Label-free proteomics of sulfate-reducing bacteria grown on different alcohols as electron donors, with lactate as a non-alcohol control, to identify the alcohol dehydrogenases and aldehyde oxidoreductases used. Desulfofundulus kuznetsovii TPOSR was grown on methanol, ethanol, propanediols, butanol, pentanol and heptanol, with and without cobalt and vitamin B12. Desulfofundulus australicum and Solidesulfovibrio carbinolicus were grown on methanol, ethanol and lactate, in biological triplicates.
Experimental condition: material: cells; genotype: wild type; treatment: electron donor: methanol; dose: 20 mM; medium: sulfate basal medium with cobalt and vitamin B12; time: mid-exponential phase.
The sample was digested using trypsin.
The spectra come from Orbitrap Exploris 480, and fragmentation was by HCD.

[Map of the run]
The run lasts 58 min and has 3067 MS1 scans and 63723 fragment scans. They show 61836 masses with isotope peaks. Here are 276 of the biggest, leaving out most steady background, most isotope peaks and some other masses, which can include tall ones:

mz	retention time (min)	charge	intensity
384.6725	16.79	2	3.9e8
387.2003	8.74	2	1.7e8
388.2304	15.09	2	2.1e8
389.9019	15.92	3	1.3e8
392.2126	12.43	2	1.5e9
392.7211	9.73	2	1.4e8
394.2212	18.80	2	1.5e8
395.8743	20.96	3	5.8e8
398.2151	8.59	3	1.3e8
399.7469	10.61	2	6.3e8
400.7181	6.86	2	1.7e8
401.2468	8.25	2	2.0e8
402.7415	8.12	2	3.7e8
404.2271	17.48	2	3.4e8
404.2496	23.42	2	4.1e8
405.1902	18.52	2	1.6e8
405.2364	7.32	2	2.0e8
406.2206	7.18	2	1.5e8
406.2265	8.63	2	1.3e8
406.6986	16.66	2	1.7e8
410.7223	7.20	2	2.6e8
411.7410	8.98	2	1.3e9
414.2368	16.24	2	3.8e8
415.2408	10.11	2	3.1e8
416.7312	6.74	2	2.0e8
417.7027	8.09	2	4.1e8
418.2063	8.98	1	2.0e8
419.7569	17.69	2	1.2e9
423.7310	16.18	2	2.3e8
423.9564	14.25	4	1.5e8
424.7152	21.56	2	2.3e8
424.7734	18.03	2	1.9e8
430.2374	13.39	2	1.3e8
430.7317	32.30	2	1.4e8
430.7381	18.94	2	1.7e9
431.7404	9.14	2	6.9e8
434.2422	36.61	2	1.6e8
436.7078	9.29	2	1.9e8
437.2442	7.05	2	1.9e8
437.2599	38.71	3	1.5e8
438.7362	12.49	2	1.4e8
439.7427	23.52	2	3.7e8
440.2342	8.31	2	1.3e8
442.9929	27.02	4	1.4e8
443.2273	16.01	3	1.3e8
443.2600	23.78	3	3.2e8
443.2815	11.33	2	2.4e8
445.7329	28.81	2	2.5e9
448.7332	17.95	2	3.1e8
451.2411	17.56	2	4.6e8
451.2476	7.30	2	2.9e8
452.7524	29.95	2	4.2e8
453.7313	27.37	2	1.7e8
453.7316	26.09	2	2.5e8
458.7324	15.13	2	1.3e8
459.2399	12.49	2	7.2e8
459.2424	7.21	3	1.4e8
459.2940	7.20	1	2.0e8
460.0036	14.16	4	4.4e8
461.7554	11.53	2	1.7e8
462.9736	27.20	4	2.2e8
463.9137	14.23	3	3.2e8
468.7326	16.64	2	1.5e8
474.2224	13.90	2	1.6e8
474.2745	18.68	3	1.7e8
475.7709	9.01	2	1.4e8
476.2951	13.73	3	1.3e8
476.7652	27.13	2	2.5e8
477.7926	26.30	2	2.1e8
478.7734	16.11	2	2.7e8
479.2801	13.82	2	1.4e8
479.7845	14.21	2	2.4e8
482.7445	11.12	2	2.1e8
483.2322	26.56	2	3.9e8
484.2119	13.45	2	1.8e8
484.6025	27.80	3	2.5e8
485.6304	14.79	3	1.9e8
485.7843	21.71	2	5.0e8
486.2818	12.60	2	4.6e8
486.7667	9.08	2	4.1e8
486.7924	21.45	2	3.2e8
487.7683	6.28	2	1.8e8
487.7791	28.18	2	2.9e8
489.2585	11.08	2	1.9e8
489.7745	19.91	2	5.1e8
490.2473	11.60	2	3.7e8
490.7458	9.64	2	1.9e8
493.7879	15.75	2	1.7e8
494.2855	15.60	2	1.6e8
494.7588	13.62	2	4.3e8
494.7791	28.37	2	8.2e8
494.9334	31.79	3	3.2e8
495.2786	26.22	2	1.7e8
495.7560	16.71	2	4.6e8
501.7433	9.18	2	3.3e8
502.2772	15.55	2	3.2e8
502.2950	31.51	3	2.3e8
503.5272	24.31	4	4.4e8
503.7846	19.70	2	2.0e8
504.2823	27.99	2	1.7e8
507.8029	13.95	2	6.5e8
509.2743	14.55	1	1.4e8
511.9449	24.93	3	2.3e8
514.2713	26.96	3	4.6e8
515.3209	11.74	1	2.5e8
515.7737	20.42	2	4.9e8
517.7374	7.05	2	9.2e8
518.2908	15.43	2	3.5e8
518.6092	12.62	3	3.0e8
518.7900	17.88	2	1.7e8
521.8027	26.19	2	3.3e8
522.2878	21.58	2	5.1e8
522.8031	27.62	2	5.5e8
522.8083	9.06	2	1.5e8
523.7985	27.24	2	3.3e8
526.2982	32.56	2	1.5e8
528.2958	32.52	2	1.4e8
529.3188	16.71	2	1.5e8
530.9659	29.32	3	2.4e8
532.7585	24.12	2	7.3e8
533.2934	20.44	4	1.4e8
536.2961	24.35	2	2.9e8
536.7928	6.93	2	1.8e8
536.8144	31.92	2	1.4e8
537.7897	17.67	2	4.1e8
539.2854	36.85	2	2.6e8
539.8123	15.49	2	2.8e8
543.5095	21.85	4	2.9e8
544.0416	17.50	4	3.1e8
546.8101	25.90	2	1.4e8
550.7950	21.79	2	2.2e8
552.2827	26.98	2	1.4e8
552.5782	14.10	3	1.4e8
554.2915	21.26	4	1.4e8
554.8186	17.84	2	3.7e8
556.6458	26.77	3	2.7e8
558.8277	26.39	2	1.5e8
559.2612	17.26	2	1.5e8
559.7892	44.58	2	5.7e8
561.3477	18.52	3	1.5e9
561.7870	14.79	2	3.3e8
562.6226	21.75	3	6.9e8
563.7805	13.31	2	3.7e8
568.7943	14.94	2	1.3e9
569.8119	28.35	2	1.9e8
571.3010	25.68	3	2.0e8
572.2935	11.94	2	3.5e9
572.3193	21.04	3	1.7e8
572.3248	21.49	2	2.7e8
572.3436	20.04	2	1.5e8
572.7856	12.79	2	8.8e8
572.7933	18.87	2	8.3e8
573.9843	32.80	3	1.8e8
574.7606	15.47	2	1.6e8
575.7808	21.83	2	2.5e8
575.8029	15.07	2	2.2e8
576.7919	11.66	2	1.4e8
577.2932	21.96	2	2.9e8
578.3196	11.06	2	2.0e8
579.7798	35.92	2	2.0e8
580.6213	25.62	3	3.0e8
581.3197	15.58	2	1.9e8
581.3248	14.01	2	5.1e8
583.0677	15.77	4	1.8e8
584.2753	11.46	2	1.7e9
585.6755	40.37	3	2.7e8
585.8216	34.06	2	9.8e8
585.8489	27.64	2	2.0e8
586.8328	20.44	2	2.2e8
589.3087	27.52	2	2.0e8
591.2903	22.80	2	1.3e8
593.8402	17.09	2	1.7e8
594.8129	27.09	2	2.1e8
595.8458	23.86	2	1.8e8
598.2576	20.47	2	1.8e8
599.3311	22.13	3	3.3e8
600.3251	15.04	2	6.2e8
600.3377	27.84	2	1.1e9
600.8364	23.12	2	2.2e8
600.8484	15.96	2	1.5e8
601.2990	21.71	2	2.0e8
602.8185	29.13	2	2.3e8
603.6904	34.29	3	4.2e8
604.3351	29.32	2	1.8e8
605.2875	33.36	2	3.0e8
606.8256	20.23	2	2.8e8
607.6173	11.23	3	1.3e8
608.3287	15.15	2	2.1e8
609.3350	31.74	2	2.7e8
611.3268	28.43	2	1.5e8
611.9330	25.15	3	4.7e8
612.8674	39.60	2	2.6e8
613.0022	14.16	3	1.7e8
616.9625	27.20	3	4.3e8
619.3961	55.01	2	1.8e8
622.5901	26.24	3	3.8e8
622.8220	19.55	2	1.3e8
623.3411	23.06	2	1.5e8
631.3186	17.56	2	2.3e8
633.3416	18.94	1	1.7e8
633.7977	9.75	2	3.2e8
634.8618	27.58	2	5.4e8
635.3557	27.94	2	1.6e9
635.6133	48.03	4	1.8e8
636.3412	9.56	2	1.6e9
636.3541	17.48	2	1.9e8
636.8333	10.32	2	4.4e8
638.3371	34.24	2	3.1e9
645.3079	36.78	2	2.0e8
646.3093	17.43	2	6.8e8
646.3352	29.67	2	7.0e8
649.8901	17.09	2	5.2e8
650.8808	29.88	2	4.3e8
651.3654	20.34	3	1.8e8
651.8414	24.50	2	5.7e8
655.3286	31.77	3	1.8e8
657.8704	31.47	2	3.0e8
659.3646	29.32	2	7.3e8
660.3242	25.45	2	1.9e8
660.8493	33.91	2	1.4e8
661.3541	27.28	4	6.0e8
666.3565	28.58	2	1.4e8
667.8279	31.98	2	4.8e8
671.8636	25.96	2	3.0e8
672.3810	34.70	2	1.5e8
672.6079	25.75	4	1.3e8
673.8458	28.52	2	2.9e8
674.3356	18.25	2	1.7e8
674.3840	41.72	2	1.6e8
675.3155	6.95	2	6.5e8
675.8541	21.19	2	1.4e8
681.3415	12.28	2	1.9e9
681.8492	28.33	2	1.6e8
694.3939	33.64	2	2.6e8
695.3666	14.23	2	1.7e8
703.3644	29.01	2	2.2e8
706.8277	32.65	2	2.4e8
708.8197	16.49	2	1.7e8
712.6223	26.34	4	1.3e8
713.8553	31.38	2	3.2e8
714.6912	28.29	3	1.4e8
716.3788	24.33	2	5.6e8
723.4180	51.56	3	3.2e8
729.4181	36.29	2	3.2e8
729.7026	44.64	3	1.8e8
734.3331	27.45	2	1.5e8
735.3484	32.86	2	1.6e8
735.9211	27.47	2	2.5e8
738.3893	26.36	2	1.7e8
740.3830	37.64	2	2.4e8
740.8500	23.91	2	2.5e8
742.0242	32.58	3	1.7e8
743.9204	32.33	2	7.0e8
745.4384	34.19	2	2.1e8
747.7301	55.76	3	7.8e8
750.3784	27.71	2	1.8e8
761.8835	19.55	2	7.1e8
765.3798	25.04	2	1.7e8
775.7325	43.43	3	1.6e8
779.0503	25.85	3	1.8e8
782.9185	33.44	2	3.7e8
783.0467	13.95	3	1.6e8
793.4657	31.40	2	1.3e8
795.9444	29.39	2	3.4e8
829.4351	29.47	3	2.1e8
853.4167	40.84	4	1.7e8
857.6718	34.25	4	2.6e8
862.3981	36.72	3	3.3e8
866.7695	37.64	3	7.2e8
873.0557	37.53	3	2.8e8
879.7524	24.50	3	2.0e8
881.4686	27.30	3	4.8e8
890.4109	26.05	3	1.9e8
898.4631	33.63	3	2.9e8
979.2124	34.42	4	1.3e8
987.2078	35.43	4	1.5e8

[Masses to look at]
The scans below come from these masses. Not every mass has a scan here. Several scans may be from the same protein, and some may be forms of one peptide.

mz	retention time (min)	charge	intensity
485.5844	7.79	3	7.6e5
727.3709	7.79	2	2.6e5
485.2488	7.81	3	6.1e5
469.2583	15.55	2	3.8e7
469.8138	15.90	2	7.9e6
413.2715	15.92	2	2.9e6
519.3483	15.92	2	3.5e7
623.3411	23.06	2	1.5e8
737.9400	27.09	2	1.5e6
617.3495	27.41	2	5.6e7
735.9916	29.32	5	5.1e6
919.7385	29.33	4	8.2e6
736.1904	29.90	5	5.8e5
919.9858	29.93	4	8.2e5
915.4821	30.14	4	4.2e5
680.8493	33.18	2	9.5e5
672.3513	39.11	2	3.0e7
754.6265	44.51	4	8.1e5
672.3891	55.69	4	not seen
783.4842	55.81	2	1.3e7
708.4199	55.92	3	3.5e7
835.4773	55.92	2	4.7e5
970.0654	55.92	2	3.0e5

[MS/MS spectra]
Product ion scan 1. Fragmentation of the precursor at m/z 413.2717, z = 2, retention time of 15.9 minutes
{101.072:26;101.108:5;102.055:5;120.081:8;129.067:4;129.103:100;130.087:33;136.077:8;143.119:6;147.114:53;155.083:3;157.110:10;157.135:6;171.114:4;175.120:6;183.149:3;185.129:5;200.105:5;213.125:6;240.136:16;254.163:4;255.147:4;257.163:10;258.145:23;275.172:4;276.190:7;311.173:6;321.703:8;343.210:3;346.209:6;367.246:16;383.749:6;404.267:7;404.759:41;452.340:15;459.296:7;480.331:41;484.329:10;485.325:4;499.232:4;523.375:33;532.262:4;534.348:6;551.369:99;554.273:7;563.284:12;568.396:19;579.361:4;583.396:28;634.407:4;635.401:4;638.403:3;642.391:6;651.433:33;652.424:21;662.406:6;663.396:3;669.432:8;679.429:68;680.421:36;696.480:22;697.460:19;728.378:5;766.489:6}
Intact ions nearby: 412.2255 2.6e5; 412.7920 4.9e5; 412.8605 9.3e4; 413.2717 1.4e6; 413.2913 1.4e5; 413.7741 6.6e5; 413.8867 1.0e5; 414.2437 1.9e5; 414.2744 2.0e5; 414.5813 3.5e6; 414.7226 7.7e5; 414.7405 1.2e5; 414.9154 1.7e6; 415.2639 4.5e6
Fragment ions:
101.072  imm Q
101.108  imm K
129.103  y1-H2O
130.087  y1-NH3
147.114  y1
157.135  int. LA-CO
185.129  int. LA
200.105  int. AQ
254.163  b2
257.163  y2-H2O
258.145  y2-NH3
275.172  y2
276.190  b5++
346.209  y3
367.246  b3
404.267  precursor-H2O++
404.759  precursor-NH3++
452.340  a4
459.296  y4
480.331  b4
523.375  a5
534.348  b5-NH3
551.369  b5
651.433  a6
662.406  b6-NH3
669.432  y6
679.429  b6
Sequence: RPILAQK
Confidence: 0.99
Other candidates: none close
From: Pyruvate:ferredoxin oxidoreductase (nifJ, A0A4P6HK05, Solidesulfovibrio carbinolicus)

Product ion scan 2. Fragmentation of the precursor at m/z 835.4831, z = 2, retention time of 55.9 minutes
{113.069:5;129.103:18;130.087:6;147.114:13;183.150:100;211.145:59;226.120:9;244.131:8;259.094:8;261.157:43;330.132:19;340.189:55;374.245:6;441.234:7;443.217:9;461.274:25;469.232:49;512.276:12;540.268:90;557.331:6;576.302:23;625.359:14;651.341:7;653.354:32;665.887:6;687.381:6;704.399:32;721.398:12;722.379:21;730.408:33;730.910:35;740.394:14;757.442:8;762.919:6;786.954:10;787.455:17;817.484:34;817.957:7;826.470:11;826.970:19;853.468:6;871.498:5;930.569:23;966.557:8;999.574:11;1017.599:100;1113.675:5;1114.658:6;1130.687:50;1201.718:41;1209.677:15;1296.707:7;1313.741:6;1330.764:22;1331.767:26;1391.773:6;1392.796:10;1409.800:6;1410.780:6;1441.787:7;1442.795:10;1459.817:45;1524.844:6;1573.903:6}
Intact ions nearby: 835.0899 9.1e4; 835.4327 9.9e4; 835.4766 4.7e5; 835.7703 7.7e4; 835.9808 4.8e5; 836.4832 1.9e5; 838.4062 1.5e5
Fragment ions:
129.103  y1-H2O
130.087  y1-NH3
147.114  y1
183.150  a2
211.145  b2
244.131  y2-NH3
259.094  int. EE
261.157  y2
330.132  int. EEA
340.189  b3
374.245  y3
441.234  a4
443.217  int. IEEA
461.274  y4
469.232  b4
512.276  a5
540.268  b5
557.331  y10-NH3++
576.302  y5
625.359  a6
653.354  b6
665.887  y12++
704.399  y6
721.398  y13-H2O++
722.379  b7-H2O
730.408  y13++
730.910  y13++ isotope
740.394  b7
786.954  y14++
787.455  y14++ isotope
817.484  y7
826.470  precursor-H2O++
826.970  precursor-NH3++
853.468  b8
930.569  y8
966.557  b9
1017.599  y9
1130.687  y10
1201.718  y11
1209.677  b11
1296.707  b12
1313.741  y12-NH3
1330.764  y12
1331.767  y12 isotope
1391.773  b13-H2O
1409.800  b13
1441.787  y13-H2O
1442.795  y13-NH3
1459.817  y13
Sequence: PIEEAISLLKDSINK
Confidence: 0.90
Other candidates: none close
From: Pyruvate:ferredoxin oxidoreductase (nifJ, A0A4P6HK05, Solidesulfovibrio carbinolicus)

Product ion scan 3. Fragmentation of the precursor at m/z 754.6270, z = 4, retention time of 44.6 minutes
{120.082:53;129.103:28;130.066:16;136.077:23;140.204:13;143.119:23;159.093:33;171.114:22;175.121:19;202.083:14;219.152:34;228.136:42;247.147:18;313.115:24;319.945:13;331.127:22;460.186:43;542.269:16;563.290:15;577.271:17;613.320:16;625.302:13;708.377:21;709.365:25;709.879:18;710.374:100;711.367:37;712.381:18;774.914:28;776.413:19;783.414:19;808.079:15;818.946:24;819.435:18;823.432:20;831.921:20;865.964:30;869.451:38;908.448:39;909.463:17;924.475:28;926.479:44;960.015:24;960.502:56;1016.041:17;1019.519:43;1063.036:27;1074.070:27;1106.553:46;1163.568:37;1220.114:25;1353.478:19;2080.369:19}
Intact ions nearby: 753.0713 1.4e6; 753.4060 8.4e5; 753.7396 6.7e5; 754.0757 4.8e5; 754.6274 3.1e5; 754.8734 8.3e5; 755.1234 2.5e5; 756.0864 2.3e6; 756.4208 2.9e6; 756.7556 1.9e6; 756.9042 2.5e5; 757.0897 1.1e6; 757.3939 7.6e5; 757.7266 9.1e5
Fragment ions:
120.082  imm F
159.093  imm W
175.121  y1
202.083  a3
219.152  int. FV-CO
228.136  int. LN
247.147  int. FV
313.115  b4-H2O
331.127  b4
460.186  b5-H2O
577.271  b6
783.414  y13++
869.451  y15++
926.479  y16++
1019.519  y17++
1063.036  y18++
1106.553  y19++
1163.568  y20++
1220.114  y21++
Sequence: DGGTFVLNSSWNTAEELEKNLPGHMLR
Confidence: 0.90
Other candidates: none close
From: Pyruvate:ferredoxin oxidoreductase (nifJ, A0A4P6HK05, Solidesulfovibrio carbinolicus)

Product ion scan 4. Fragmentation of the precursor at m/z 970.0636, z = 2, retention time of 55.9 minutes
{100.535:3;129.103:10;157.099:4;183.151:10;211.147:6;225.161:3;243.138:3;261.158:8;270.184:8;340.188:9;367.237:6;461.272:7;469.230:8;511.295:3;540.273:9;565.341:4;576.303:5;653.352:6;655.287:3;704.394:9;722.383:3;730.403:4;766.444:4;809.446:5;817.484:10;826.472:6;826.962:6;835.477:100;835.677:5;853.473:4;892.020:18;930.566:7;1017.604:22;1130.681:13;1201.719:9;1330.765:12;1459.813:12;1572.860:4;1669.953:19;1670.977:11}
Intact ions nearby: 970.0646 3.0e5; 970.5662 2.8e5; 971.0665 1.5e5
Against scan 2, this peptide measures about 269.16 Da heavier. The two peak together, so the shorter may have broken off the longer in the ion source. The peaks in common include scan 2's y7, y8, y9, y10, y11, y12, y13 and y13++. Shifted by that mass: that scan's b5 to 809.446 (b8 here).
Fragment ions:
129.103  a2
157.099  b2
183.151  int. LP-CO
211.147  int. LP
261.158  y2
270.184  b3
340.188  int. PIE
367.237  b4
461.272  y4
469.230  int. PIEE
540.273  int. PIEEA
576.303  y5
653.352  int. PIEEAI
704.394  y6
730.403  y13++
809.446  b8
817.484  y7
826.472  y15-H2O++
826.962  y15-NH3++
835.477  y15++
892.020  y16++
930.566  y8
1017.604  y9
1130.681  y10
1201.719  y11
1330.765  y12
1459.813  y13
1669.953  y15
Sequence: GVLPIEEAISLLKDSINK
Confidence: 0.99
Other candidates: none close
From: Pyruvate:ferredoxin oxidoreductase (nifJ, A0A4P6HK05, Solidesulfovibrio carbinolicus)

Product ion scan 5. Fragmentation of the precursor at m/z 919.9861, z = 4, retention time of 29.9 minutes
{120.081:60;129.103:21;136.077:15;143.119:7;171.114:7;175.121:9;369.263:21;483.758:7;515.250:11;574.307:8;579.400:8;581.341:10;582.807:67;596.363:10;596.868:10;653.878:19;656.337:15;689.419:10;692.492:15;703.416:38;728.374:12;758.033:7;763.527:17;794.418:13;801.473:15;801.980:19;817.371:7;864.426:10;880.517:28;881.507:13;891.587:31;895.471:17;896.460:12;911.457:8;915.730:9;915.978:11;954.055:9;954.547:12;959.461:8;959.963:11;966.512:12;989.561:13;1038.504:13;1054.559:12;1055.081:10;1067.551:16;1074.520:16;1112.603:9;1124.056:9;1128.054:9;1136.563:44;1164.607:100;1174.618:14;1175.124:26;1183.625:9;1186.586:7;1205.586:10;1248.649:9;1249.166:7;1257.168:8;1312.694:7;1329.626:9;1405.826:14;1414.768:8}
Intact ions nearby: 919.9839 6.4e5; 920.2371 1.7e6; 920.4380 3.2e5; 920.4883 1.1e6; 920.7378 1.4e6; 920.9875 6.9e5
Fragment ions:
120.081  imm F
136.077  imm Y
175.121  y1
369.263  b3
483.758  y8++
579.400  b5
582.807  y10++
596.363  b11++
596.868  b11++ isotope
653.878  b12++
656.337  y11++
692.492  b6
703.416  b13++
728.374  y13++
758.033  y21+++
763.527  b7
794.418  y6
801.473  b15++
801.980  b15++ isotope
880.517  b17++
891.587  b8
895.471  y7
915.730  precursor-NH3++++
915.978  precursor-NH3++++ isotope
954.055  b18++
959.461  y17++
959.963  y17++ isotope
966.512  y8
989.561  b19++
1038.504  y19++
1067.551  y9
1128.054  y21-NH3++
1136.563  y21++
1164.607  y10
1174.618  b23-H2O++
1175.124  b23-NH3++
1183.625  b23++
1248.649  b24-NH3++
1257.168  b24++
1329.626  y25++
1405.826  b13
Sequence: VIRPILAQKGDDVPVSAFAEN[+0.9840]GSFPTATAQYEKR
Confidence: 0.95
Other candidates: none close
From: Pyruvate:ferredoxin oxidoreductase (nifJ, A0A4P6HK05, Solidesulfovibrio carbinolicus)

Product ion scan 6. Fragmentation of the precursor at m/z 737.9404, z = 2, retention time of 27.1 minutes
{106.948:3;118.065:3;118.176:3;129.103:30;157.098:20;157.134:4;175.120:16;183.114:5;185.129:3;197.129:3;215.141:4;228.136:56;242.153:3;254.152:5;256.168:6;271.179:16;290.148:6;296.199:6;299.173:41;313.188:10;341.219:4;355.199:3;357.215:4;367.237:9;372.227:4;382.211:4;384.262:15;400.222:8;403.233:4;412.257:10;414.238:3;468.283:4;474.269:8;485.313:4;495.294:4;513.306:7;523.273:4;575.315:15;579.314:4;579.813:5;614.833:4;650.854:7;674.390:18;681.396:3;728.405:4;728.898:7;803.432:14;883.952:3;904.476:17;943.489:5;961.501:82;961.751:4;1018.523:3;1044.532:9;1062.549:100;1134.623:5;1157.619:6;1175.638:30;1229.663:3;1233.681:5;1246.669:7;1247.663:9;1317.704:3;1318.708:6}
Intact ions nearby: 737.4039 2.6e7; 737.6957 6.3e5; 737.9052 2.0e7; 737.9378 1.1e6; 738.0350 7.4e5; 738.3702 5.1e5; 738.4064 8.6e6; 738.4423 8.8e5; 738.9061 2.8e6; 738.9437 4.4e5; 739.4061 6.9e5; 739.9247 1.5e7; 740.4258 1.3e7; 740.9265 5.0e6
Fragment ions:
129.103  y1-H2O
681.396  y13++
1134.623  y11
1233.681  y12
Sequence: IKVYNIDAVAIGAK
Confidence: 0.55
Other candidates: none close
From: Pyruvate:ferredoxin oxidoreductase (nifJ, A0A4P6HK05, Solidesulfovibrio carbinolicus), if the peptide is right
Looks chimeric with: GVAALTGTEVTAIDR (2+, m/z 737.40): b2 157.098, y1 175.120, b3 228.136, y2 290.148, b4 299.173, y3 403.233, b5 412.257, y4 474.269, b6 513.306, y5 575.315, y8 904.476, y9 961.501, y10 1062.549, y12 1246.669, y13 1317.704

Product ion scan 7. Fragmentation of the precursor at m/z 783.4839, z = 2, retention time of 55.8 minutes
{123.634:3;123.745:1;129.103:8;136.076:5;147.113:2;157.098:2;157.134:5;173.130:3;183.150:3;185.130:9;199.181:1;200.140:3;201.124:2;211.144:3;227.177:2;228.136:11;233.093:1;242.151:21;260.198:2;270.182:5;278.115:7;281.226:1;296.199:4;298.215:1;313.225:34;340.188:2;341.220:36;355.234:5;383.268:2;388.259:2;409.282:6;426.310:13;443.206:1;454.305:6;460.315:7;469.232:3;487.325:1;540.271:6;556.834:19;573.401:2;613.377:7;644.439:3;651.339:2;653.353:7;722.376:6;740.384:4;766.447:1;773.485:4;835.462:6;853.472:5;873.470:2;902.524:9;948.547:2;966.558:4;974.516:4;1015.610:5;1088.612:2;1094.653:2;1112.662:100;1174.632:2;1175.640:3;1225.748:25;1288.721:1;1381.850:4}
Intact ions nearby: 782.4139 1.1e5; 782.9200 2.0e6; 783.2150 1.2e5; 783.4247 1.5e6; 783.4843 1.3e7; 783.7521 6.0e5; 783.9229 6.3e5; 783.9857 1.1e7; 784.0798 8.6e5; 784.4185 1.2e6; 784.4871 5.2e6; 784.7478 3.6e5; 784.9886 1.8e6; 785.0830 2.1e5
Fragment ions:
129.103  y1-H2O
147.113  y1
157.098  int. GV
157.134  a2
173.130  int. IS-CO
183.150  int. LP-CO
185.130  b2
199.181  int. LL-CO
201.124  int. IS
211.144  int. LP
227.177  int. LL
228.136  int. AGV
242.151  b3
260.198  y2
270.182  int. GVL
313.225  a4
340.188  int. PIE
341.220  b4
426.310  a5
454.305  b5
460.315  y4
469.232  int. PIEE
540.271  int. PIEEA
556.834  y10++
573.401  y5
613.377  y11++
644.439  y6
653.353  int. PIEEAI
773.485  y7
902.524  y8
1015.610  y9
1094.653  y10-H2O
1112.662  y10
1225.748  y11
1381.850  y13
Sequence: LAGVLPIEEAISLLK
Confidence: 0.99
Other candidates: none close
From: Pyruvate:ferredoxin oxidoreductase (nifJ, A0A4P6HK05, Solidesulfovibrio carbinolicus)
Looks chimeric with: YNLSLTGDDVVALGK (2+, m/z 782.92): b2 278.115, y4 388.259, y5 487.325, y9 873.470, y10 974.516, y12 1174.632

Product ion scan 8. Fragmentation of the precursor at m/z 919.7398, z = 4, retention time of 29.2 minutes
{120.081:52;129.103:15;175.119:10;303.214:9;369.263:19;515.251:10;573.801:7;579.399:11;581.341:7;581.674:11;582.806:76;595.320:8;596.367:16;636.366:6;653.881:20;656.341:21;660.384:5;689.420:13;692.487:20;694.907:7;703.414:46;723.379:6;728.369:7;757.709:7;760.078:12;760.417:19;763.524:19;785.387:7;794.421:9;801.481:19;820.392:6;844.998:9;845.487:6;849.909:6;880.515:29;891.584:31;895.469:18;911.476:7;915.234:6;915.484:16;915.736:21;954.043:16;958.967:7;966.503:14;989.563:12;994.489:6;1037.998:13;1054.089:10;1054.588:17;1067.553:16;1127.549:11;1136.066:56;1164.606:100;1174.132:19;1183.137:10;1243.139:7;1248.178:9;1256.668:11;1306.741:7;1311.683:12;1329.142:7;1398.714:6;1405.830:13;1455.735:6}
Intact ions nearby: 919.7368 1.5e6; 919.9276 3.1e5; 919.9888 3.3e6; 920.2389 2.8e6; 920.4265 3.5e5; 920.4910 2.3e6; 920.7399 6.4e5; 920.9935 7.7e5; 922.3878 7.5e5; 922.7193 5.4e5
Against scan 5, the neutral mass is about 0.99 Da lighter. Recurring here: scan 5's y6, y7, y8, y9, y10, y10++, y11++ and y13++. Shifted by that mass, divided by the ion's charge: scan 5's b23++ to 1183.137, b24++ to 1256.668, y17++ to 958.967, y19++ to 1037.998, y21++ to 1136.066.
Fragment ions:
120.081  imm F
175.119  y1
303.214  y2
369.263  b3
573.801  y10-H2O++
579.399  b5
582.806  y10++
595.320  y4
596.367  b11++
636.366  b18+++
653.881  b12++
656.341  y11++
692.487  b6
694.907  b13-NH3++
703.414  b13++
723.379  y5
728.369  y13++
757.709  y21+++
760.078  b22+++
760.417  b22+++ isotope
763.524  b7
785.387  y14++
794.421  y6
801.481  b15++
844.998  b16++
849.909  y15++
880.515  b17++
891.584  b8
895.469  y7
915.234  precursor-H2O++++
915.484  precursor-NH3++++
915.736  precursor-NH3++++ isotope
954.043  b18++
958.967  y17++
966.503  y8
989.563  b19++
994.489  y18++
1037.998  y19++
1054.089  b20++
1054.588  b20++ isotope
1067.553  y9
1127.549  y21-NH3++
1136.066  y21++
1164.606  y10
1174.132  b23-H2O++
1183.137  b23++
1256.668  b24++
1306.741  b12
1311.683  y11
1329.142  y25++
1398.714  y12
1405.830  b13
1455.735  y13
Sequence: VIRPILAQKGDDVPVSAFAENGSFPTATAQYEKR
Confidence: 0.99
Other candidates: none close
From: Pyruvate:ferredoxin oxidoreductase (nifJ, A0A4P6HK05, Solidesulfovibrio carbinolicus)

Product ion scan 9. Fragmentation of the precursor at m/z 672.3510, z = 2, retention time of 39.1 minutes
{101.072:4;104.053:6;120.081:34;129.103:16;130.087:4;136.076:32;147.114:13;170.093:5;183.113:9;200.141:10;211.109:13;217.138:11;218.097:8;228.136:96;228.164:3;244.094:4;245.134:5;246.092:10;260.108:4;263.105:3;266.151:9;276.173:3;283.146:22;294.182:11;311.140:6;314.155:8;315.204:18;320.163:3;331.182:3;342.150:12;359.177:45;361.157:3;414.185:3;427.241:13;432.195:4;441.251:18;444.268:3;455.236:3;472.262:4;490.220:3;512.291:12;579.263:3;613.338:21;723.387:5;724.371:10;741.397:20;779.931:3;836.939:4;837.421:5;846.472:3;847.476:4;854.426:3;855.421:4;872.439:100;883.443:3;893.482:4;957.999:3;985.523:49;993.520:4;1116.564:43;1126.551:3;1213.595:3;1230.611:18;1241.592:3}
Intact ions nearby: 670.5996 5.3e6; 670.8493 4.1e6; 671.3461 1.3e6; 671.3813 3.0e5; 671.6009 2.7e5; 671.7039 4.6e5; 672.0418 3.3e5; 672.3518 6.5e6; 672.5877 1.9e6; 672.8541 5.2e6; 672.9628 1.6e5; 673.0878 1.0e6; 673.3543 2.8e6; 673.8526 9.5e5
Fragment ions:
101.072  imm Q
104.053  imm M
120.081  imm F
129.103  y1-H2O
130.087  y1-NH3
147.114  y1
200.141  a2
211.109  b2-NH3
217.138  int. MI-CO
218.097  int. NM-CO
228.136  b2
245.134  int. MI
246.092  int. NM
260.108  int. MQ
276.173  y2-H2O
294.182  y2
320.163  int. TAF
331.182  a3
342.150  b3-NH3
359.177  b3
361.157  int. MQT
432.195  int. MQTA
441.251  y3
444.268  a4
455.236  b4-NH3
472.262  b4
490.220  int. NMIM
512.291  y4
613.338  y5
723.387  y6-H2O
724.371  y6-NH3
741.397  y6
854.426  y7-H2O
872.439  y7
985.523  y8
1116.564  y9
1230.611  y10
Sequence: INMIMQTAFFK
Confidence: 0.99
Other candidates: none close
From: Pyruvate:ferredoxin oxidoreductase (nifJ, A0A4P6HK05, Solidesulfovibrio carbinolicus)

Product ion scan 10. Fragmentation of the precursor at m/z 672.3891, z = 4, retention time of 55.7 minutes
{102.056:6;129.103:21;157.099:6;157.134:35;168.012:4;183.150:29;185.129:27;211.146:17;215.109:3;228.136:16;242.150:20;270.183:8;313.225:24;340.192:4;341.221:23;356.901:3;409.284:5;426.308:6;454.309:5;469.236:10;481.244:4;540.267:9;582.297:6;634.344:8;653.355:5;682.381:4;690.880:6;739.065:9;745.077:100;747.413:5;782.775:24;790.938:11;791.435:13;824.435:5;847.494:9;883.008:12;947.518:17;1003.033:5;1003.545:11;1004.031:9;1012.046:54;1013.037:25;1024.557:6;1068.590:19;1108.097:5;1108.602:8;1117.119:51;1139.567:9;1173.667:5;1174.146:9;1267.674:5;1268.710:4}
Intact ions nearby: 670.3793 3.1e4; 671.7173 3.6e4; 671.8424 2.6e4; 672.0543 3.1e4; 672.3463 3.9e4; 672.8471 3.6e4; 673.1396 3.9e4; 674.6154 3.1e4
Compared with scan 7, the neutral mass is about 1120.57 Da heavier. Recurring here: that scan's b2, b3, b4 and b5. Moved by the same mass, divided by the ion's charge: scan 7's y1 to 1267.674 (y11 here), y10++ to 1117.119 (y20++ here), y11++ to 1173.667 (y21++ here).
Fragment ions:
102.056  imm E
129.103  y1-H2O
157.099  int. GV
157.134  a2
183.150  int. LP-CO
185.129  b2
211.146  int. LP
228.136  int. IN
242.150  b3
270.183  int. GVL
313.225  a4
340.192  int. PIE
341.221  b4
426.308  a5
454.309  b5
469.236  int. PIEE
481.244  y4
540.267  int. PIEEA
582.297  y5
634.344  y11++
653.355  int. PIEEAI
682.381  y12-NH3++
690.880  y12++
745.077  y20+++
747.413  y13++
782.775  y21+++
790.938  y14++
791.435  y14++ isotope
824.435  y7
847.494  y15++
883.008  y16++
947.518  y17++
1003.033  y18-H2O++
1003.545  y18-NH3++
1012.046  y18++
1024.557  y9
1068.590  y19++
1108.097  y20-H2O++
1108.602  y20-NH3++
1117.119  y20++
1139.567  y10
1173.667  y21++
1267.674  y11
Sequence: LAGVLPIEEAISLLKDSINKTYGNK
Confidence: 0.99
Other candidates: none close
From: Pyruvate:ferredoxin oxidoreductase (nifJ, A0A4P6HK05, Solidesulfovibrio carbinolicus)

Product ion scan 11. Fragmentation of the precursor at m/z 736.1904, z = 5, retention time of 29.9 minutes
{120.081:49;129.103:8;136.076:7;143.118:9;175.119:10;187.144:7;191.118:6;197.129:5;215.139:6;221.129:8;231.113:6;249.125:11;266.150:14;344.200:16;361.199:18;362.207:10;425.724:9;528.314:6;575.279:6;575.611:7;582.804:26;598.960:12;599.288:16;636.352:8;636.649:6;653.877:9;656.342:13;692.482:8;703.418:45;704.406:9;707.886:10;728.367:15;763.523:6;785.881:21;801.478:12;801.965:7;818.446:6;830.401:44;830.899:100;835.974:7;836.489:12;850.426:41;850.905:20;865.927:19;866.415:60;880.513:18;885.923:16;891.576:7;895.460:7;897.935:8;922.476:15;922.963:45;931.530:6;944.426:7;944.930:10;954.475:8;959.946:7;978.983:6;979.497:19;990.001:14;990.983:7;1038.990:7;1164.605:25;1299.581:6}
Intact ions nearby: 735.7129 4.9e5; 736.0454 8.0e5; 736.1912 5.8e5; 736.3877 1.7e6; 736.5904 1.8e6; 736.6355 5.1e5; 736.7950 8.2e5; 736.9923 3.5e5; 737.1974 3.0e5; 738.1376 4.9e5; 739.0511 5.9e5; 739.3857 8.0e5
Same neutral mass as scan 5, in a different charge state and at about the same time. Recurring here: scan 5's b15++, b17++, y1, y7, y10, y10++, y11++ and y13++.
Fragment ions:
120.081  imm F
136.076  imm Y
175.119  y1
582.804  y10++
636.352  b18+++
653.877  b12++
656.342  y11++
692.482  b6
703.418  b13++
728.367  y13++
763.523  b7
785.881  y14++
801.478  b15++
835.974  b16-H2O++
836.489  b16-NH3++
880.513  b17++
885.923  y16++
891.576  b8
895.460  y7
1164.605  y10
Sequence: VIRPILAQKGDDVPVSAFAEN[+0.9840]GSFPTATAQYEKR
Confidence: 0.90
Other candidates: none close
From: Pyruvate:ferredoxin oxidoreductase (nifJ, A0A4P6HK05, Solidesulfovibrio carbinolicus)

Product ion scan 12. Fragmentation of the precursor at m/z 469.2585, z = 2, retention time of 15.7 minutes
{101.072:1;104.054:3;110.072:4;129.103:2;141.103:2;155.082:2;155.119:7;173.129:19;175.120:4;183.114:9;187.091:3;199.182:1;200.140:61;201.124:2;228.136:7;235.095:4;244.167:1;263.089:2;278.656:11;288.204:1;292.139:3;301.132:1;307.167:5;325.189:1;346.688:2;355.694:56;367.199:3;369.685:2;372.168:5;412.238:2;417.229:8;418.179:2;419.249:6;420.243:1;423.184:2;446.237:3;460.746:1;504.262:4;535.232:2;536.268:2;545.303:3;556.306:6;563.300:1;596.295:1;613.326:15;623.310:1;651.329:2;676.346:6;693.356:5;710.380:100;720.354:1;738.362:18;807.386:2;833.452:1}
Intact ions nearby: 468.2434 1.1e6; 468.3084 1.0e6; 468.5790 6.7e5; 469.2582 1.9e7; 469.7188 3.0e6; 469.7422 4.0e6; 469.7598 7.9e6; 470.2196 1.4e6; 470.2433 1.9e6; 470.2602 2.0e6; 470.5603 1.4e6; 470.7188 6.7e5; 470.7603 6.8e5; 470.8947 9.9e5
Fragment ions:
104.054  imm M
110.072  imm H
155.082  int. PG
175.120  y1
200.140  a2
228.136  b2
278.656  y4++
288.204  y2
307.167  y5++
325.189  b3
355.694  y6++
412.238  y7++
419.249  y3
423.184  int. PGHM
460.746  precursor-NH3++
536.268  int. PGHML
556.306  y4
596.295  y5-NH3
613.326  y5
693.356  y6-NH3
710.380  y6
Sequence: NLPGHMLR
Confidence: 0.99
Other candidates: none close
From: Pyruvate:ferredoxin oxidoreductase (nifJ, A0A4P6HK05, Solidesulfovibrio carbinolicus)
Looks chimeric with: MMMVGNQK (2+, m/z 469.72): b2 263.089, y4 446.237, y5 545.303, y6 676.346, y7 807.386

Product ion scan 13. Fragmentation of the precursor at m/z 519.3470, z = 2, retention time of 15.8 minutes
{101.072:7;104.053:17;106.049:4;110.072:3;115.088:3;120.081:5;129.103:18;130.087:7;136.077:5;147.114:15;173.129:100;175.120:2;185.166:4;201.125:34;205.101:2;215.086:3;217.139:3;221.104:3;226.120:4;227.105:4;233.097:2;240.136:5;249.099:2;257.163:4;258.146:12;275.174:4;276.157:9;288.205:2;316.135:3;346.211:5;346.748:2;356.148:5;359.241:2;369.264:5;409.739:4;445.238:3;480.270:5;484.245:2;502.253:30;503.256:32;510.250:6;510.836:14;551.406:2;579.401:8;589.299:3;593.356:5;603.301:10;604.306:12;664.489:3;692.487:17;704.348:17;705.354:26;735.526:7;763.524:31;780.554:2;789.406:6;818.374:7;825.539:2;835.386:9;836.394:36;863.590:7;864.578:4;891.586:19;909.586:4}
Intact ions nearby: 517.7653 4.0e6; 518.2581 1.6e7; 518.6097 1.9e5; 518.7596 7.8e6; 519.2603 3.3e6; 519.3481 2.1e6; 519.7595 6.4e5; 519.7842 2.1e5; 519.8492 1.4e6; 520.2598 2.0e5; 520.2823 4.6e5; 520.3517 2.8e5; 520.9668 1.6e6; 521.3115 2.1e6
Against scan 1, the neutral mass is about 212.15 Da heavier. The two peak together, so the shorter may have broken off the longer in the ion source. Recurring here: scan 1's y1, y2 and y3. Shifted by that mass: scan 1's b3 to 579.401 (b5 here), b4 to 692.487 (b6 here), b5 to 763.524 (b7 here), b6 to 891.586 (b8 here).
Fragment ions:
101.072  imm Q
129.103  y1-H2O
130.087  y1-NH3
147.114  y1
185.166  a2
257.163  y2-H2O
258.146  y2-NH3
275.174  y2
346.211  y3
346.748  b6++
369.264  b3
510.836  precursor-NH3++
551.406  a5
579.401  b5
664.489  a6
692.487  b6
735.526  a7
763.524  b7
825.539  y7
863.590  a8
891.586  b8
Sequence: VIRPILAQK
Confidence: 0.99
Other candidates: none close
From: Pyruvate:ferredoxin oxidoreductase (nifJ, A0A4P6HK05, Solidesulfovibrio carbinolicus)

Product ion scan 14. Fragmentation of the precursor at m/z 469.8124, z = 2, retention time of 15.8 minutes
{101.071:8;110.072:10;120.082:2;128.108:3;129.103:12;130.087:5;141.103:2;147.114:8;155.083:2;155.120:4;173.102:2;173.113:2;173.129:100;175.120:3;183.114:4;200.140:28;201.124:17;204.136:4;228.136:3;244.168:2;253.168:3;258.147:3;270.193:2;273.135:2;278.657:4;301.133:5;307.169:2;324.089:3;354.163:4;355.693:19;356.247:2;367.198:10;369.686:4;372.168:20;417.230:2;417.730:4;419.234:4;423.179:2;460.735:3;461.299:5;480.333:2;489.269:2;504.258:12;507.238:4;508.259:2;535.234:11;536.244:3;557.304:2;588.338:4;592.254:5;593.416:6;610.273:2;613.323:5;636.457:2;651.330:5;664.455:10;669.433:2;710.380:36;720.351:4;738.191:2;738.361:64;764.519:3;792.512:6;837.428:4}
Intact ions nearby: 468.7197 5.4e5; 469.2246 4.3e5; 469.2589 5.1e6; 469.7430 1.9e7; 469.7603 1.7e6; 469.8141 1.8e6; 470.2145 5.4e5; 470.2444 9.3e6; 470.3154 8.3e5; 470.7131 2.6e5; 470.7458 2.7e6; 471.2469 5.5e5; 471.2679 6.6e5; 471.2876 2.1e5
Against scan 13, this peptide measures about 99.07 Da lighter. The two peak together, so the shorter may have broken off the longer in the ion source. Recurring here: scan 13's y1. Shifted by that mass: that scan's b3 to 270.193 (b2 here), b5 to 480.333 (b4 here), b6 to 593.416 (b5 here), b7 to 664.455 (b6 here), b8 to 792.512 (b7 here).
Fragment ions:
101.071  imm Q
129.103  y1-H2O
130.087  y1-NH3
147.114  y1
253.168  b2-NH3
258.147  y2-NH3
270.193  b2
461.299  precursor-NH3++
480.333  b4
593.416  b5
636.457  a6
664.455  b6
669.433  y6
764.519  a7
792.512  b7
Sequence: IRPILAQK
Confidence: 0.75
Other candidates: none close
From: Pyruvate:ferredoxin oxidoreductase (nifJ, A0A4P6HK05, Solidesulfovibrio carbinolicus), if the peptide is right

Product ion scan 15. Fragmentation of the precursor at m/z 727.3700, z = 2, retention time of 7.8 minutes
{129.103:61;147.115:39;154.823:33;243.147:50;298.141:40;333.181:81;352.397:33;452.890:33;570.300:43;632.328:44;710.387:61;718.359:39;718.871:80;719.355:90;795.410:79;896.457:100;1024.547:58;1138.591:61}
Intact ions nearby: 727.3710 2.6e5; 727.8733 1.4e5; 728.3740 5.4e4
Fragment ions:
129.103  y1-H2O
147.115  y1
243.147  int. NK
298.141  b3-H2O
333.181  y3
795.410  y7
896.457  y8
1024.547  y9
1138.591  y10
Sequence: DSINKTYGNKGEK
Confidence: 0.99
Other candidates: none close
From: Pyruvate:ferredoxin oxidoreductase (nifJ, A0A4P6HK05, Solidesulfovibrio carbinolicus)

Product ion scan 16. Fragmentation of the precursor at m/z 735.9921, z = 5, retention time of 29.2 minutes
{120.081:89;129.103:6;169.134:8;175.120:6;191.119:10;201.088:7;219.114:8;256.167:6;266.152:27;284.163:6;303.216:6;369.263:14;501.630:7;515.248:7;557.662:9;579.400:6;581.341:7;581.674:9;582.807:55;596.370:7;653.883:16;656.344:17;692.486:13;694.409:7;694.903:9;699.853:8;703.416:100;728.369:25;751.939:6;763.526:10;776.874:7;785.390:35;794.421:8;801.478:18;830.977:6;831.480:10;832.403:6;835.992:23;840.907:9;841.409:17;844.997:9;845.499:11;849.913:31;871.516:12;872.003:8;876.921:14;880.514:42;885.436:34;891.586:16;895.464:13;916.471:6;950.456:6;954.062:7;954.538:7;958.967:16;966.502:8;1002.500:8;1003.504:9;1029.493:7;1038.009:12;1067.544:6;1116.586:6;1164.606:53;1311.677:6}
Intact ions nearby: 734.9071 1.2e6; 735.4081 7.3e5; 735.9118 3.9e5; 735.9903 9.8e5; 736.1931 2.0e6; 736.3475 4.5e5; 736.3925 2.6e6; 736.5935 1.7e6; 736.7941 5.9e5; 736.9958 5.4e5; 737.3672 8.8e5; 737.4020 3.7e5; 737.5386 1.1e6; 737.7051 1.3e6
The same neutral mass as scan 8, in a different charge state and at about the same time. Shared peaks include scan 8's y10++, y11, y11++, y13++, y14++, y15++, y17++ and y19++.
Fragment ions:
120.081  imm F
175.120  y1
191.119  int. AF-CO
201.088  int. AE
219.114  int. AF
266.152  int. PVS-H2O
284.163  int. PVS
303.216  y2
369.263  b3
501.630  b14+++
579.400  b5
582.807  y10++
596.370  b11++
653.883  b12++
656.344  y11++
692.486  b6
694.409  b13-H2O++
694.903  b13-NH3++
699.853  y12++
703.416  b13++
728.369  y13++
751.939  b14++
763.526  b7
776.874  y14-NH3++
785.390  y14++
794.421  y6
801.478  b15++
835.992  b16-H2O++
840.907  y15-H2O++
841.409  y15-NH3++
844.997  b16++
845.499  b16++ isotope
849.913  y15++
871.516  b17-H2O++
872.003  b17-NH3++
876.921  y16-NH3++
880.514  b17++
885.436  y16++
891.586  b8
895.464  y7
950.456  y17-NH3++
958.967  y17++
966.502  y8
1029.493  y19-NH3++
1038.009  y19++
1067.544  y9
1164.606  y10
1311.677  y11
Sequence: VIRPILAQKGDDVPVSAFAENGSFPTATAQYEKR
Confidence: 0.99
Other candidates: none close
From: Pyruvate:ferredoxin oxidoreductase (nifJ, A0A4P6HK05, Solidesulfovibrio carbinolicus)

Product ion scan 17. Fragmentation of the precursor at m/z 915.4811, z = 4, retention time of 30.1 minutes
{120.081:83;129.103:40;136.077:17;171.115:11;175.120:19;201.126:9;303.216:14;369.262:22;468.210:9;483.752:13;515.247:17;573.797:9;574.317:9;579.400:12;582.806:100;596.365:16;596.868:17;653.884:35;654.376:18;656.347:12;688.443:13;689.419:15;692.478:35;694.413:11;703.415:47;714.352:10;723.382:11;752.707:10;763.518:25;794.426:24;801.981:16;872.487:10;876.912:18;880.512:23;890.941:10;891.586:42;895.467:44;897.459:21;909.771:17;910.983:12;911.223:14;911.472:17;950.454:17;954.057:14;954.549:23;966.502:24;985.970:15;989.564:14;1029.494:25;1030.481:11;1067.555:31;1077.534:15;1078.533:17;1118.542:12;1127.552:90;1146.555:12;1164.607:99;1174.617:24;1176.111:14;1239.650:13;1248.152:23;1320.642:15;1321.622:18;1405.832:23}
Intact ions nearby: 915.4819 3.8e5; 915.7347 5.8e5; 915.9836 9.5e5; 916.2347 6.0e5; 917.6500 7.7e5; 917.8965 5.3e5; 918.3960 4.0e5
Against scan 16, this peptide measures about 17.03 Da lighter. Shared peaks include that scan's y2, y6, y7, y8, y9, y10, y10++ and y11++. Moved by the same mass, divided by the ion's charge: that scan's y16++ to 876.912, y17++ to 950.454, y19++ to 1029.494.
Fragment ions:
120.081  imm F
136.077  imm Y
175.120  y1
303.216  y2
369.262  b3
483.752  y8++
573.797  y10-H2O++
579.400  b5
582.806  y10++
596.365  b11++
596.868  b11++ isotope
653.884  b12++
656.347  y11++
692.478  b6
694.413  b13-H2O++
703.415  b13++
723.382  y5
763.518  b7
794.426  y6
876.912  y16++
880.512  b17++
891.586  b8
895.467  y7
910.983  precursor-H2O++++
911.223  precursor-NH3++++
911.472  precursor-NH3++++ isotope
950.454  y17++
954.057  b18++
966.502  y8
985.970  y18++
989.564  b19++
1029.494  y19++
1067.555  y9
1118.542  y21-H2O++
1127.552  y21++
1164.607  y10
1174.617  b23++
1239.650  b24-NH3++
1248.152  b24++
1405.832  b13
Sequence: VIRPILAQKGDDVPVSAFAEN[-17.0265]GSFPTATAQYEKR
Confidence: 0.70
Other candidates: none close
From: Pyruvate:ferredoxin oxidoreductase (nifJ, A0A4P6HK05, Solidesulfovibrio carbinolicus), if the peptide is right

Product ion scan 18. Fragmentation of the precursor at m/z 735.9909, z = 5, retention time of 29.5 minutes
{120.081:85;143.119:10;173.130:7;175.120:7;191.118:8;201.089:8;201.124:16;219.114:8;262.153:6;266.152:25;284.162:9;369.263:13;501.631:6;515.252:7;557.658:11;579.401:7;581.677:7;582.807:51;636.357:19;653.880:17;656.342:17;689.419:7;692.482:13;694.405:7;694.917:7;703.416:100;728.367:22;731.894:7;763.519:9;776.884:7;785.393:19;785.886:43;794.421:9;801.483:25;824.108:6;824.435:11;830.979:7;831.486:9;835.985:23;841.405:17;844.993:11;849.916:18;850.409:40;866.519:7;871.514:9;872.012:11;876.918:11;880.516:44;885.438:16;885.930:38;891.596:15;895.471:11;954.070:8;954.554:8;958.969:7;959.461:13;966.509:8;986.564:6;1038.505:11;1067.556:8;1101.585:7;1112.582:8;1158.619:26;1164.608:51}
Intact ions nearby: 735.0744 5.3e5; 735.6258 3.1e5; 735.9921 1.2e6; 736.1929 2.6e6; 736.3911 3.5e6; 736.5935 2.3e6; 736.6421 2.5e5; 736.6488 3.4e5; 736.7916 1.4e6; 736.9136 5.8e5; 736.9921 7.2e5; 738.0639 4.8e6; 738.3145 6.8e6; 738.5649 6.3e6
Same precursor as scan 16 and at about the same time. The peaks in common include that scan's y10, y10++, y11++, y13++, y14++, y15++, y16++ and y17++.
Fragment ions:
120.081  imm F
175.120  y1
191.118  int. AF-CO
201.089  int. AE
219.114  int. AF
266.152  int. PVS-H2O
284.162  int. PVS
369.263  b3
501.631  b14+++
579.401  b5
582.807  y10++
636.357  b18+++
653.880  b12++
656.342  y11++
692.482  b6
694.405  b13-H2O++
703.416  b13++
728.367  y13++
763.519  b7
776.884  y14-NH3++
785.393  y14++
794.421  y6
801.483  b15++
835.985  b16-H2O++
841.405  y15-NH3++
844.993  b16++
849.916  y15++
871.514  b17-H2O++
872.012  b17-NH3++
876.918  y16-NH3++
880.516  b17++
885.438  y16++
891.596  b8
895.471  y7
958.969  y17++
966.509  y8
1067.556  y9
1164.608  y10
Sequence: VIRPILAQKGDDVPVSAFAENGSFPTATAQYEKR
Confidence: 0.99
Other candidates: none close
From: Pyruvate:ferredoxin oxidoreductase (nifJ, A0A4P6HK05, Solidesulfovibrio carbinolicus)

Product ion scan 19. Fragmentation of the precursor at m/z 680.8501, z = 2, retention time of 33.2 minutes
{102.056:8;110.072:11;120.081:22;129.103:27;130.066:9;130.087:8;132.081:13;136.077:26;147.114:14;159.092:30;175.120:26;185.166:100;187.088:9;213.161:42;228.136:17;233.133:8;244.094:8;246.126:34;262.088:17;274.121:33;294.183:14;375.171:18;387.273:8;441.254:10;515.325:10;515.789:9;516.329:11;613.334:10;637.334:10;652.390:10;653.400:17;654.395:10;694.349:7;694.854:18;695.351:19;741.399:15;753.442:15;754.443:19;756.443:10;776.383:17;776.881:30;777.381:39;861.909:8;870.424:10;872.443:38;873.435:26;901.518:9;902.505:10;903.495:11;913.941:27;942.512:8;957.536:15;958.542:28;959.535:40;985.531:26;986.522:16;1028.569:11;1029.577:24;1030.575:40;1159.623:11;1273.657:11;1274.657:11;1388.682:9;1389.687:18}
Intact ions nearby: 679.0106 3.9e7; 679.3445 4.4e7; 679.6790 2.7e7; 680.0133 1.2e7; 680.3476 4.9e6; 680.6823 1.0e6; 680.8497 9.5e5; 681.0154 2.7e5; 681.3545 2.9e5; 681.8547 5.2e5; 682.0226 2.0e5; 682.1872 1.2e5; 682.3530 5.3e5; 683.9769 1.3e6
Fragment ions:
120.081  imm F
129.103  y1-H2O
130.087  y1-NH3
147.114  y1
228.136  b2
294.183  y2
375.171  b3
441.254  y3
613.334  y5
741.399  y6
872.443  y7
985.531  y8
Sequence: INM[+15.9949]IMQTAFFK as its M+1 isotope
Confidence: 0.99
Other candidates: none close
From: Pyruvate:ferredoxin oxidoreductase (nifJ, A0A4P6HK05, Solidesulfovibrio carbinolicus)

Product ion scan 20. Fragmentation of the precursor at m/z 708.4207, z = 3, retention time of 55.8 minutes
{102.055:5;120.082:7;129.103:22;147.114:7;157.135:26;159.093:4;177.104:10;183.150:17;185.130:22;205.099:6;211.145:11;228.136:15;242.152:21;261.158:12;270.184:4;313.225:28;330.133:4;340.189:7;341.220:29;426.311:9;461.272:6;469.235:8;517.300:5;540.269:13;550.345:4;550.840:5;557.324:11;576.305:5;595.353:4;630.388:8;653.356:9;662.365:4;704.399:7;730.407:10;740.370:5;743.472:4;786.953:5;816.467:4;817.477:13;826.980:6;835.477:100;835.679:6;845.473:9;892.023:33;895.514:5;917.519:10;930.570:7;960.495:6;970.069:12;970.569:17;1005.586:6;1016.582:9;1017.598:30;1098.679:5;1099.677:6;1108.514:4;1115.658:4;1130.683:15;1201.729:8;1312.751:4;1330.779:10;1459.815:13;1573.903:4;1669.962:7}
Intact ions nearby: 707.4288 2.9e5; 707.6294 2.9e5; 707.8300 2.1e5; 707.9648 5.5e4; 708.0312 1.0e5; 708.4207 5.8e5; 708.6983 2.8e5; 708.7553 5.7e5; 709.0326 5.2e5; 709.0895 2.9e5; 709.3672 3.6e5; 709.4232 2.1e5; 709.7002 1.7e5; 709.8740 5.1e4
Compared with scan 4, this peptide measures about 184.13 Da heavier. The two peak together, so the shorter may have broken off the longer in the ion source. The peaks in common include scan 4's y10, y11, y12, y13, y13++, y15, y15++ and y16++. Moved by the same mass: that scan's b2 to 341.220 (b4 here).
Fragment ions:
102.055  imm E
129.103  y1-H2O
147.114  y1
157.135  a2
183.150  int. LP-CO
185.130  b2
211.145  int. LP
228.136  int. IN
242.152  b3
261.158  y2
270.184  int. GVL
313.225  a4
330.133  int. EEA
340.189  int. PIE
341.220  b4
461.272  y4
469.235  int. PIEE
540.269  int. PIEEA
576.305  y5
653.356  int. PIEEAI
704.399  y6
730.407  y13++
786.953  y14++
817.477  y7
835.477  y15++
892.023  y16++
930.570  y8
970.069  y18++
970.569  y18++ isotope
1005.586  y19++
1017.598  y9
1130.683  y10
1201.729  y11
1312.751  y12-H2O
1330.779  y12
1459.815  y13
1669.962  y15
Sequence: LAGVLPIEEAISLLKDSINK
Confidence: 0.99
Other candidates: none close
From: Pyruvate:ferredoxin oxidoreductase (nifJ, A0A4P6HK05, Solidesulfovibrio carbinolicus)

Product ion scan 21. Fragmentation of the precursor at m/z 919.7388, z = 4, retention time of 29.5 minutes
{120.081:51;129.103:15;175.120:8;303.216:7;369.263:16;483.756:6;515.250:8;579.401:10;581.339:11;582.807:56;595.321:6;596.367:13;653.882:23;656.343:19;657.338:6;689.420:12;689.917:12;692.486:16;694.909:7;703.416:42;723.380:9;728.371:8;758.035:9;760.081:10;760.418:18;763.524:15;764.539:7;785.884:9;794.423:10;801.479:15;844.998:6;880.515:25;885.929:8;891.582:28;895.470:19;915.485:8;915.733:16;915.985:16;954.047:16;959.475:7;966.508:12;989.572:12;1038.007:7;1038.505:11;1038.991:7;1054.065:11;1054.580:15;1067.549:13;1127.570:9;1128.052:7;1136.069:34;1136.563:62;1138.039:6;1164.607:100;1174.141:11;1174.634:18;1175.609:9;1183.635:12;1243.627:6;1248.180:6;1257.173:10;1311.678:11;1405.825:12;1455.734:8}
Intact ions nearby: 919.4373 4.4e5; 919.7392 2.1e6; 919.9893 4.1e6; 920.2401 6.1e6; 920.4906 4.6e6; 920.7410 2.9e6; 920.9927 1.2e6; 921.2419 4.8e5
Same neutral mass as scan 16, in a different charge state and at about the same time. Shared peaks include that scan's y8, y9, y10, y10++, y11, y11++, y13++ and y19++.
Fragment ions:
120.081  imm F
175.120  y1
303.216  y2
369.263  b3
483.756  y8++
579.401  b5
582.807  y10++
595.321  y4
596.367  b11++
653.882  b12++
656.343  y11++
692.486  b6
694.909  b13-NH3++
703.416  b13++
723.380  y5
728.371  y13++
760.081  b22+++
760.418  b22+++ isotope
763.524  b7
794.423  y6
801.479  b15++
844.998  b16++
880.515  b17++
891.582  b8
895.470  y7
915.485  precursor-NH3++++
915.733  precursor-NH3++++ isotope
915.985  precursor-NH3++++ 2nd isotope
954.047  b18++
966.508  y8
989.572  b19++
1038.007  y19++
1038.505  y19++ isotope
1067.549  y9
1136.069  y21++
1136.563  y21++ isotope
1164.607  y10
1174.141  b23-H2O++
1174.634  b23-NH3++
1311.678  y11
1405.825  b13
1455.734  y13
Sequence: VIRPILAQKGDDVPVSAFAENGSFPTATAQYEKR
Confidence: 0.99
Other candidates: none close
From: Pyruvate:ferredoxin oxidoreductase (nifJ, A0A4P6HK05, Solidesulfovibrio carbinolicus)

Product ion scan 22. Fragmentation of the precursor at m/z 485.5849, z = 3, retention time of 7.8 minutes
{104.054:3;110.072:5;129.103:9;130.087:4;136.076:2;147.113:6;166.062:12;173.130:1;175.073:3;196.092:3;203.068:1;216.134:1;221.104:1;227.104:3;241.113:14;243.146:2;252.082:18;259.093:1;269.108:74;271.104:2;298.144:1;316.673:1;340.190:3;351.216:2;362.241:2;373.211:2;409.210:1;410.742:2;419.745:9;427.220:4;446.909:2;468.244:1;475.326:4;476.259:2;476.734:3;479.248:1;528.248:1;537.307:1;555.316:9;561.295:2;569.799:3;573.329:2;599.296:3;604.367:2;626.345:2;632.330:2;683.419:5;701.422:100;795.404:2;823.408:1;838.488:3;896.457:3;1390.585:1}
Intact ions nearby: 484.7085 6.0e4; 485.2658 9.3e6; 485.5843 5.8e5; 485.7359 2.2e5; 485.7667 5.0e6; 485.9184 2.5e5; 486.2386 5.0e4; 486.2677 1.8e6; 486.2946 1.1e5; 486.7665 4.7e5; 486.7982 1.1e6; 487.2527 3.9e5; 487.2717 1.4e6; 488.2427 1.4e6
Fragment ions:
129.103  y1-H2O
130.087  y1-NH3
136.076  imm Y
147.113  y1
175.073  a2
203.068  b2
298.144  b3-H2O
316.673  y6++
446.909  y12+++
479.248  precursor-H2O+++
569.799  y10++
626.345  y11++
795.404  y7
896.457  y8
Sequence: DSINKTYGNKGEK as its M+1 isotope
Confidence: 0.90
Other candidates: none close
From: Pyruvate:ferredoxin oxidoreductase (nifJ, A0A4P6HK05, Solidesulfovibrio carbinolicus)

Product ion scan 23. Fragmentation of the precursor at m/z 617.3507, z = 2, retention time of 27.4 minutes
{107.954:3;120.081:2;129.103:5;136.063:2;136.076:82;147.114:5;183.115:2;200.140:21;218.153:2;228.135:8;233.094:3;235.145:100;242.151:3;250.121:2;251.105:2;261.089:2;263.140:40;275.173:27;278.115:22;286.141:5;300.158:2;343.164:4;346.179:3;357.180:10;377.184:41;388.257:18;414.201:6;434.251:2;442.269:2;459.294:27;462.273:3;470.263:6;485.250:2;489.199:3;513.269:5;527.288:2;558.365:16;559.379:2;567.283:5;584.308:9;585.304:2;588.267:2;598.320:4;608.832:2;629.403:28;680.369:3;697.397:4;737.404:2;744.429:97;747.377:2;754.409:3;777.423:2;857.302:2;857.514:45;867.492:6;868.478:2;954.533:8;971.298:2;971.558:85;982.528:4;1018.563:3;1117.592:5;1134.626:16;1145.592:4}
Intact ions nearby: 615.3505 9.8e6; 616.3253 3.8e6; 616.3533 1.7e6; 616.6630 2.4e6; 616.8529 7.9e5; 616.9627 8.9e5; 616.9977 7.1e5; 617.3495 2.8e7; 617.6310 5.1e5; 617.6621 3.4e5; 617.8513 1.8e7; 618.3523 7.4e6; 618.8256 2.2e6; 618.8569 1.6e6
Fragment ions:
129.103  y1-H2O
136.076  imm Y
147.114  y1
200.140  y2-H2O
218.153  y2
228.135  int. NI
235.145  a2
242.151  int. AVA
250.121  int. YN-CO
263.140  b2
275.173  y3
278.115  int. YN
286.141  int. DAV
300.158  int. IDA
343.164  int. NID
357.180  int. DAVA
377.184  b3
388.257  y4
414.201  int. NIDA
442.269  y5-NH3
459.294  y5
558.365  y6
588.267  b5-NH3
608.832  precursor-NH3++
629.403  y7
744.429  y8
857.514  y9
954.533  y10-NH3
971.558  y10
1117.592  y11-NH3
1134.626  y11
Sequence: VYNIDAVAIGAK
Confidence: 0.99
Other candidates: none close
From: Pyruvate:ferredoxin oxidoreductase (nifJ, A0A4P6HK05, Solidesulfovibrio carbinolicus)

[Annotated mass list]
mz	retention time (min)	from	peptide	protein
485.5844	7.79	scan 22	DSINKTYGNKGEK as its M+1 isotope	nifJ
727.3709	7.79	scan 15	DSINKTYGNKGEK	nifJ
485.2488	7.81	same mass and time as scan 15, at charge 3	DSINKTYGNKGEK	nifJ
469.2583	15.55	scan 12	NLPGHMLR	nifJ
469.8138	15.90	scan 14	IRPILAQK (uncertain)	nifJ, if the peptide is right
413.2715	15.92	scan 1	RPILAQK	nifJ
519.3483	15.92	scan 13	VIRPILAQK	nifJ
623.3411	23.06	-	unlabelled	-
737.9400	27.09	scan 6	IKVYNIDAVAIGAK (uncertain)	nifJ, if the peptide is right
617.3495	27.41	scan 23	VYNIDAVAIGAK	nifJ
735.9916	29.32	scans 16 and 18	VIRPILAQKGDDVPVSAFAENGSFPTATAQYEKR	nifJ
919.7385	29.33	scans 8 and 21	VIRPILAQKGDDVPVSAFAENGSFPTATAQYEKR	nifJ
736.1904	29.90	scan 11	VIRPILAQKGDDVPVSAFAEN[+0.9840]GSFPTATAQYEKR	nifJ
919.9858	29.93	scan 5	VIRPILAQKGDDVPVSAFAEN[+0.9840]GSFPTATAQYEKR	nifJ
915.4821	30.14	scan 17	VIRPILAQKGDDVPVSAFAEN[-17.0265]GSFPTATAQYEKR (uncertain)	nifJ, if the peptide is right
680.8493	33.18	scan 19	INM[+15.9949]IMQTAFFK as its M+1 isotope	nifJ
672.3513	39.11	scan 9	INMIMQTAFFK	nifJ
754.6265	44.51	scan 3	DGGTFVLNSSWNTAEELEKNLPGHMLR	nifJ
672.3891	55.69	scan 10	LAGVLPIEEAISLLKDSINKTYGNK	nifJ
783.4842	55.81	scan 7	LAGVLPIEEAISLLK	nifJ
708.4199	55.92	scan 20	LAGVLPIEEAISLLKDSINK	nifJ
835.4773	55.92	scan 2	PIEEAISLLKDSINK	nifJ
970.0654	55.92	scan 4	GVLPIEEAISLLKDSINK	nifJ

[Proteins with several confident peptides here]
- Scans 1, 2, 3, 4, 5, 7, 8, 9, 10, 11, 12, 13, 15, 16, 18, 19, 20, 21, 22 and 23: 13 peptides of Pyruvate:ferredoxin oxidoreductase (nifJ, A0A4P6HK05, Solidesulfovibrio carbinolicus). These scans cover residues 506-532, 541-552, 559-597 and 642-675 of its 1213 residues. Scans 6, 14 and 17 may belong here too.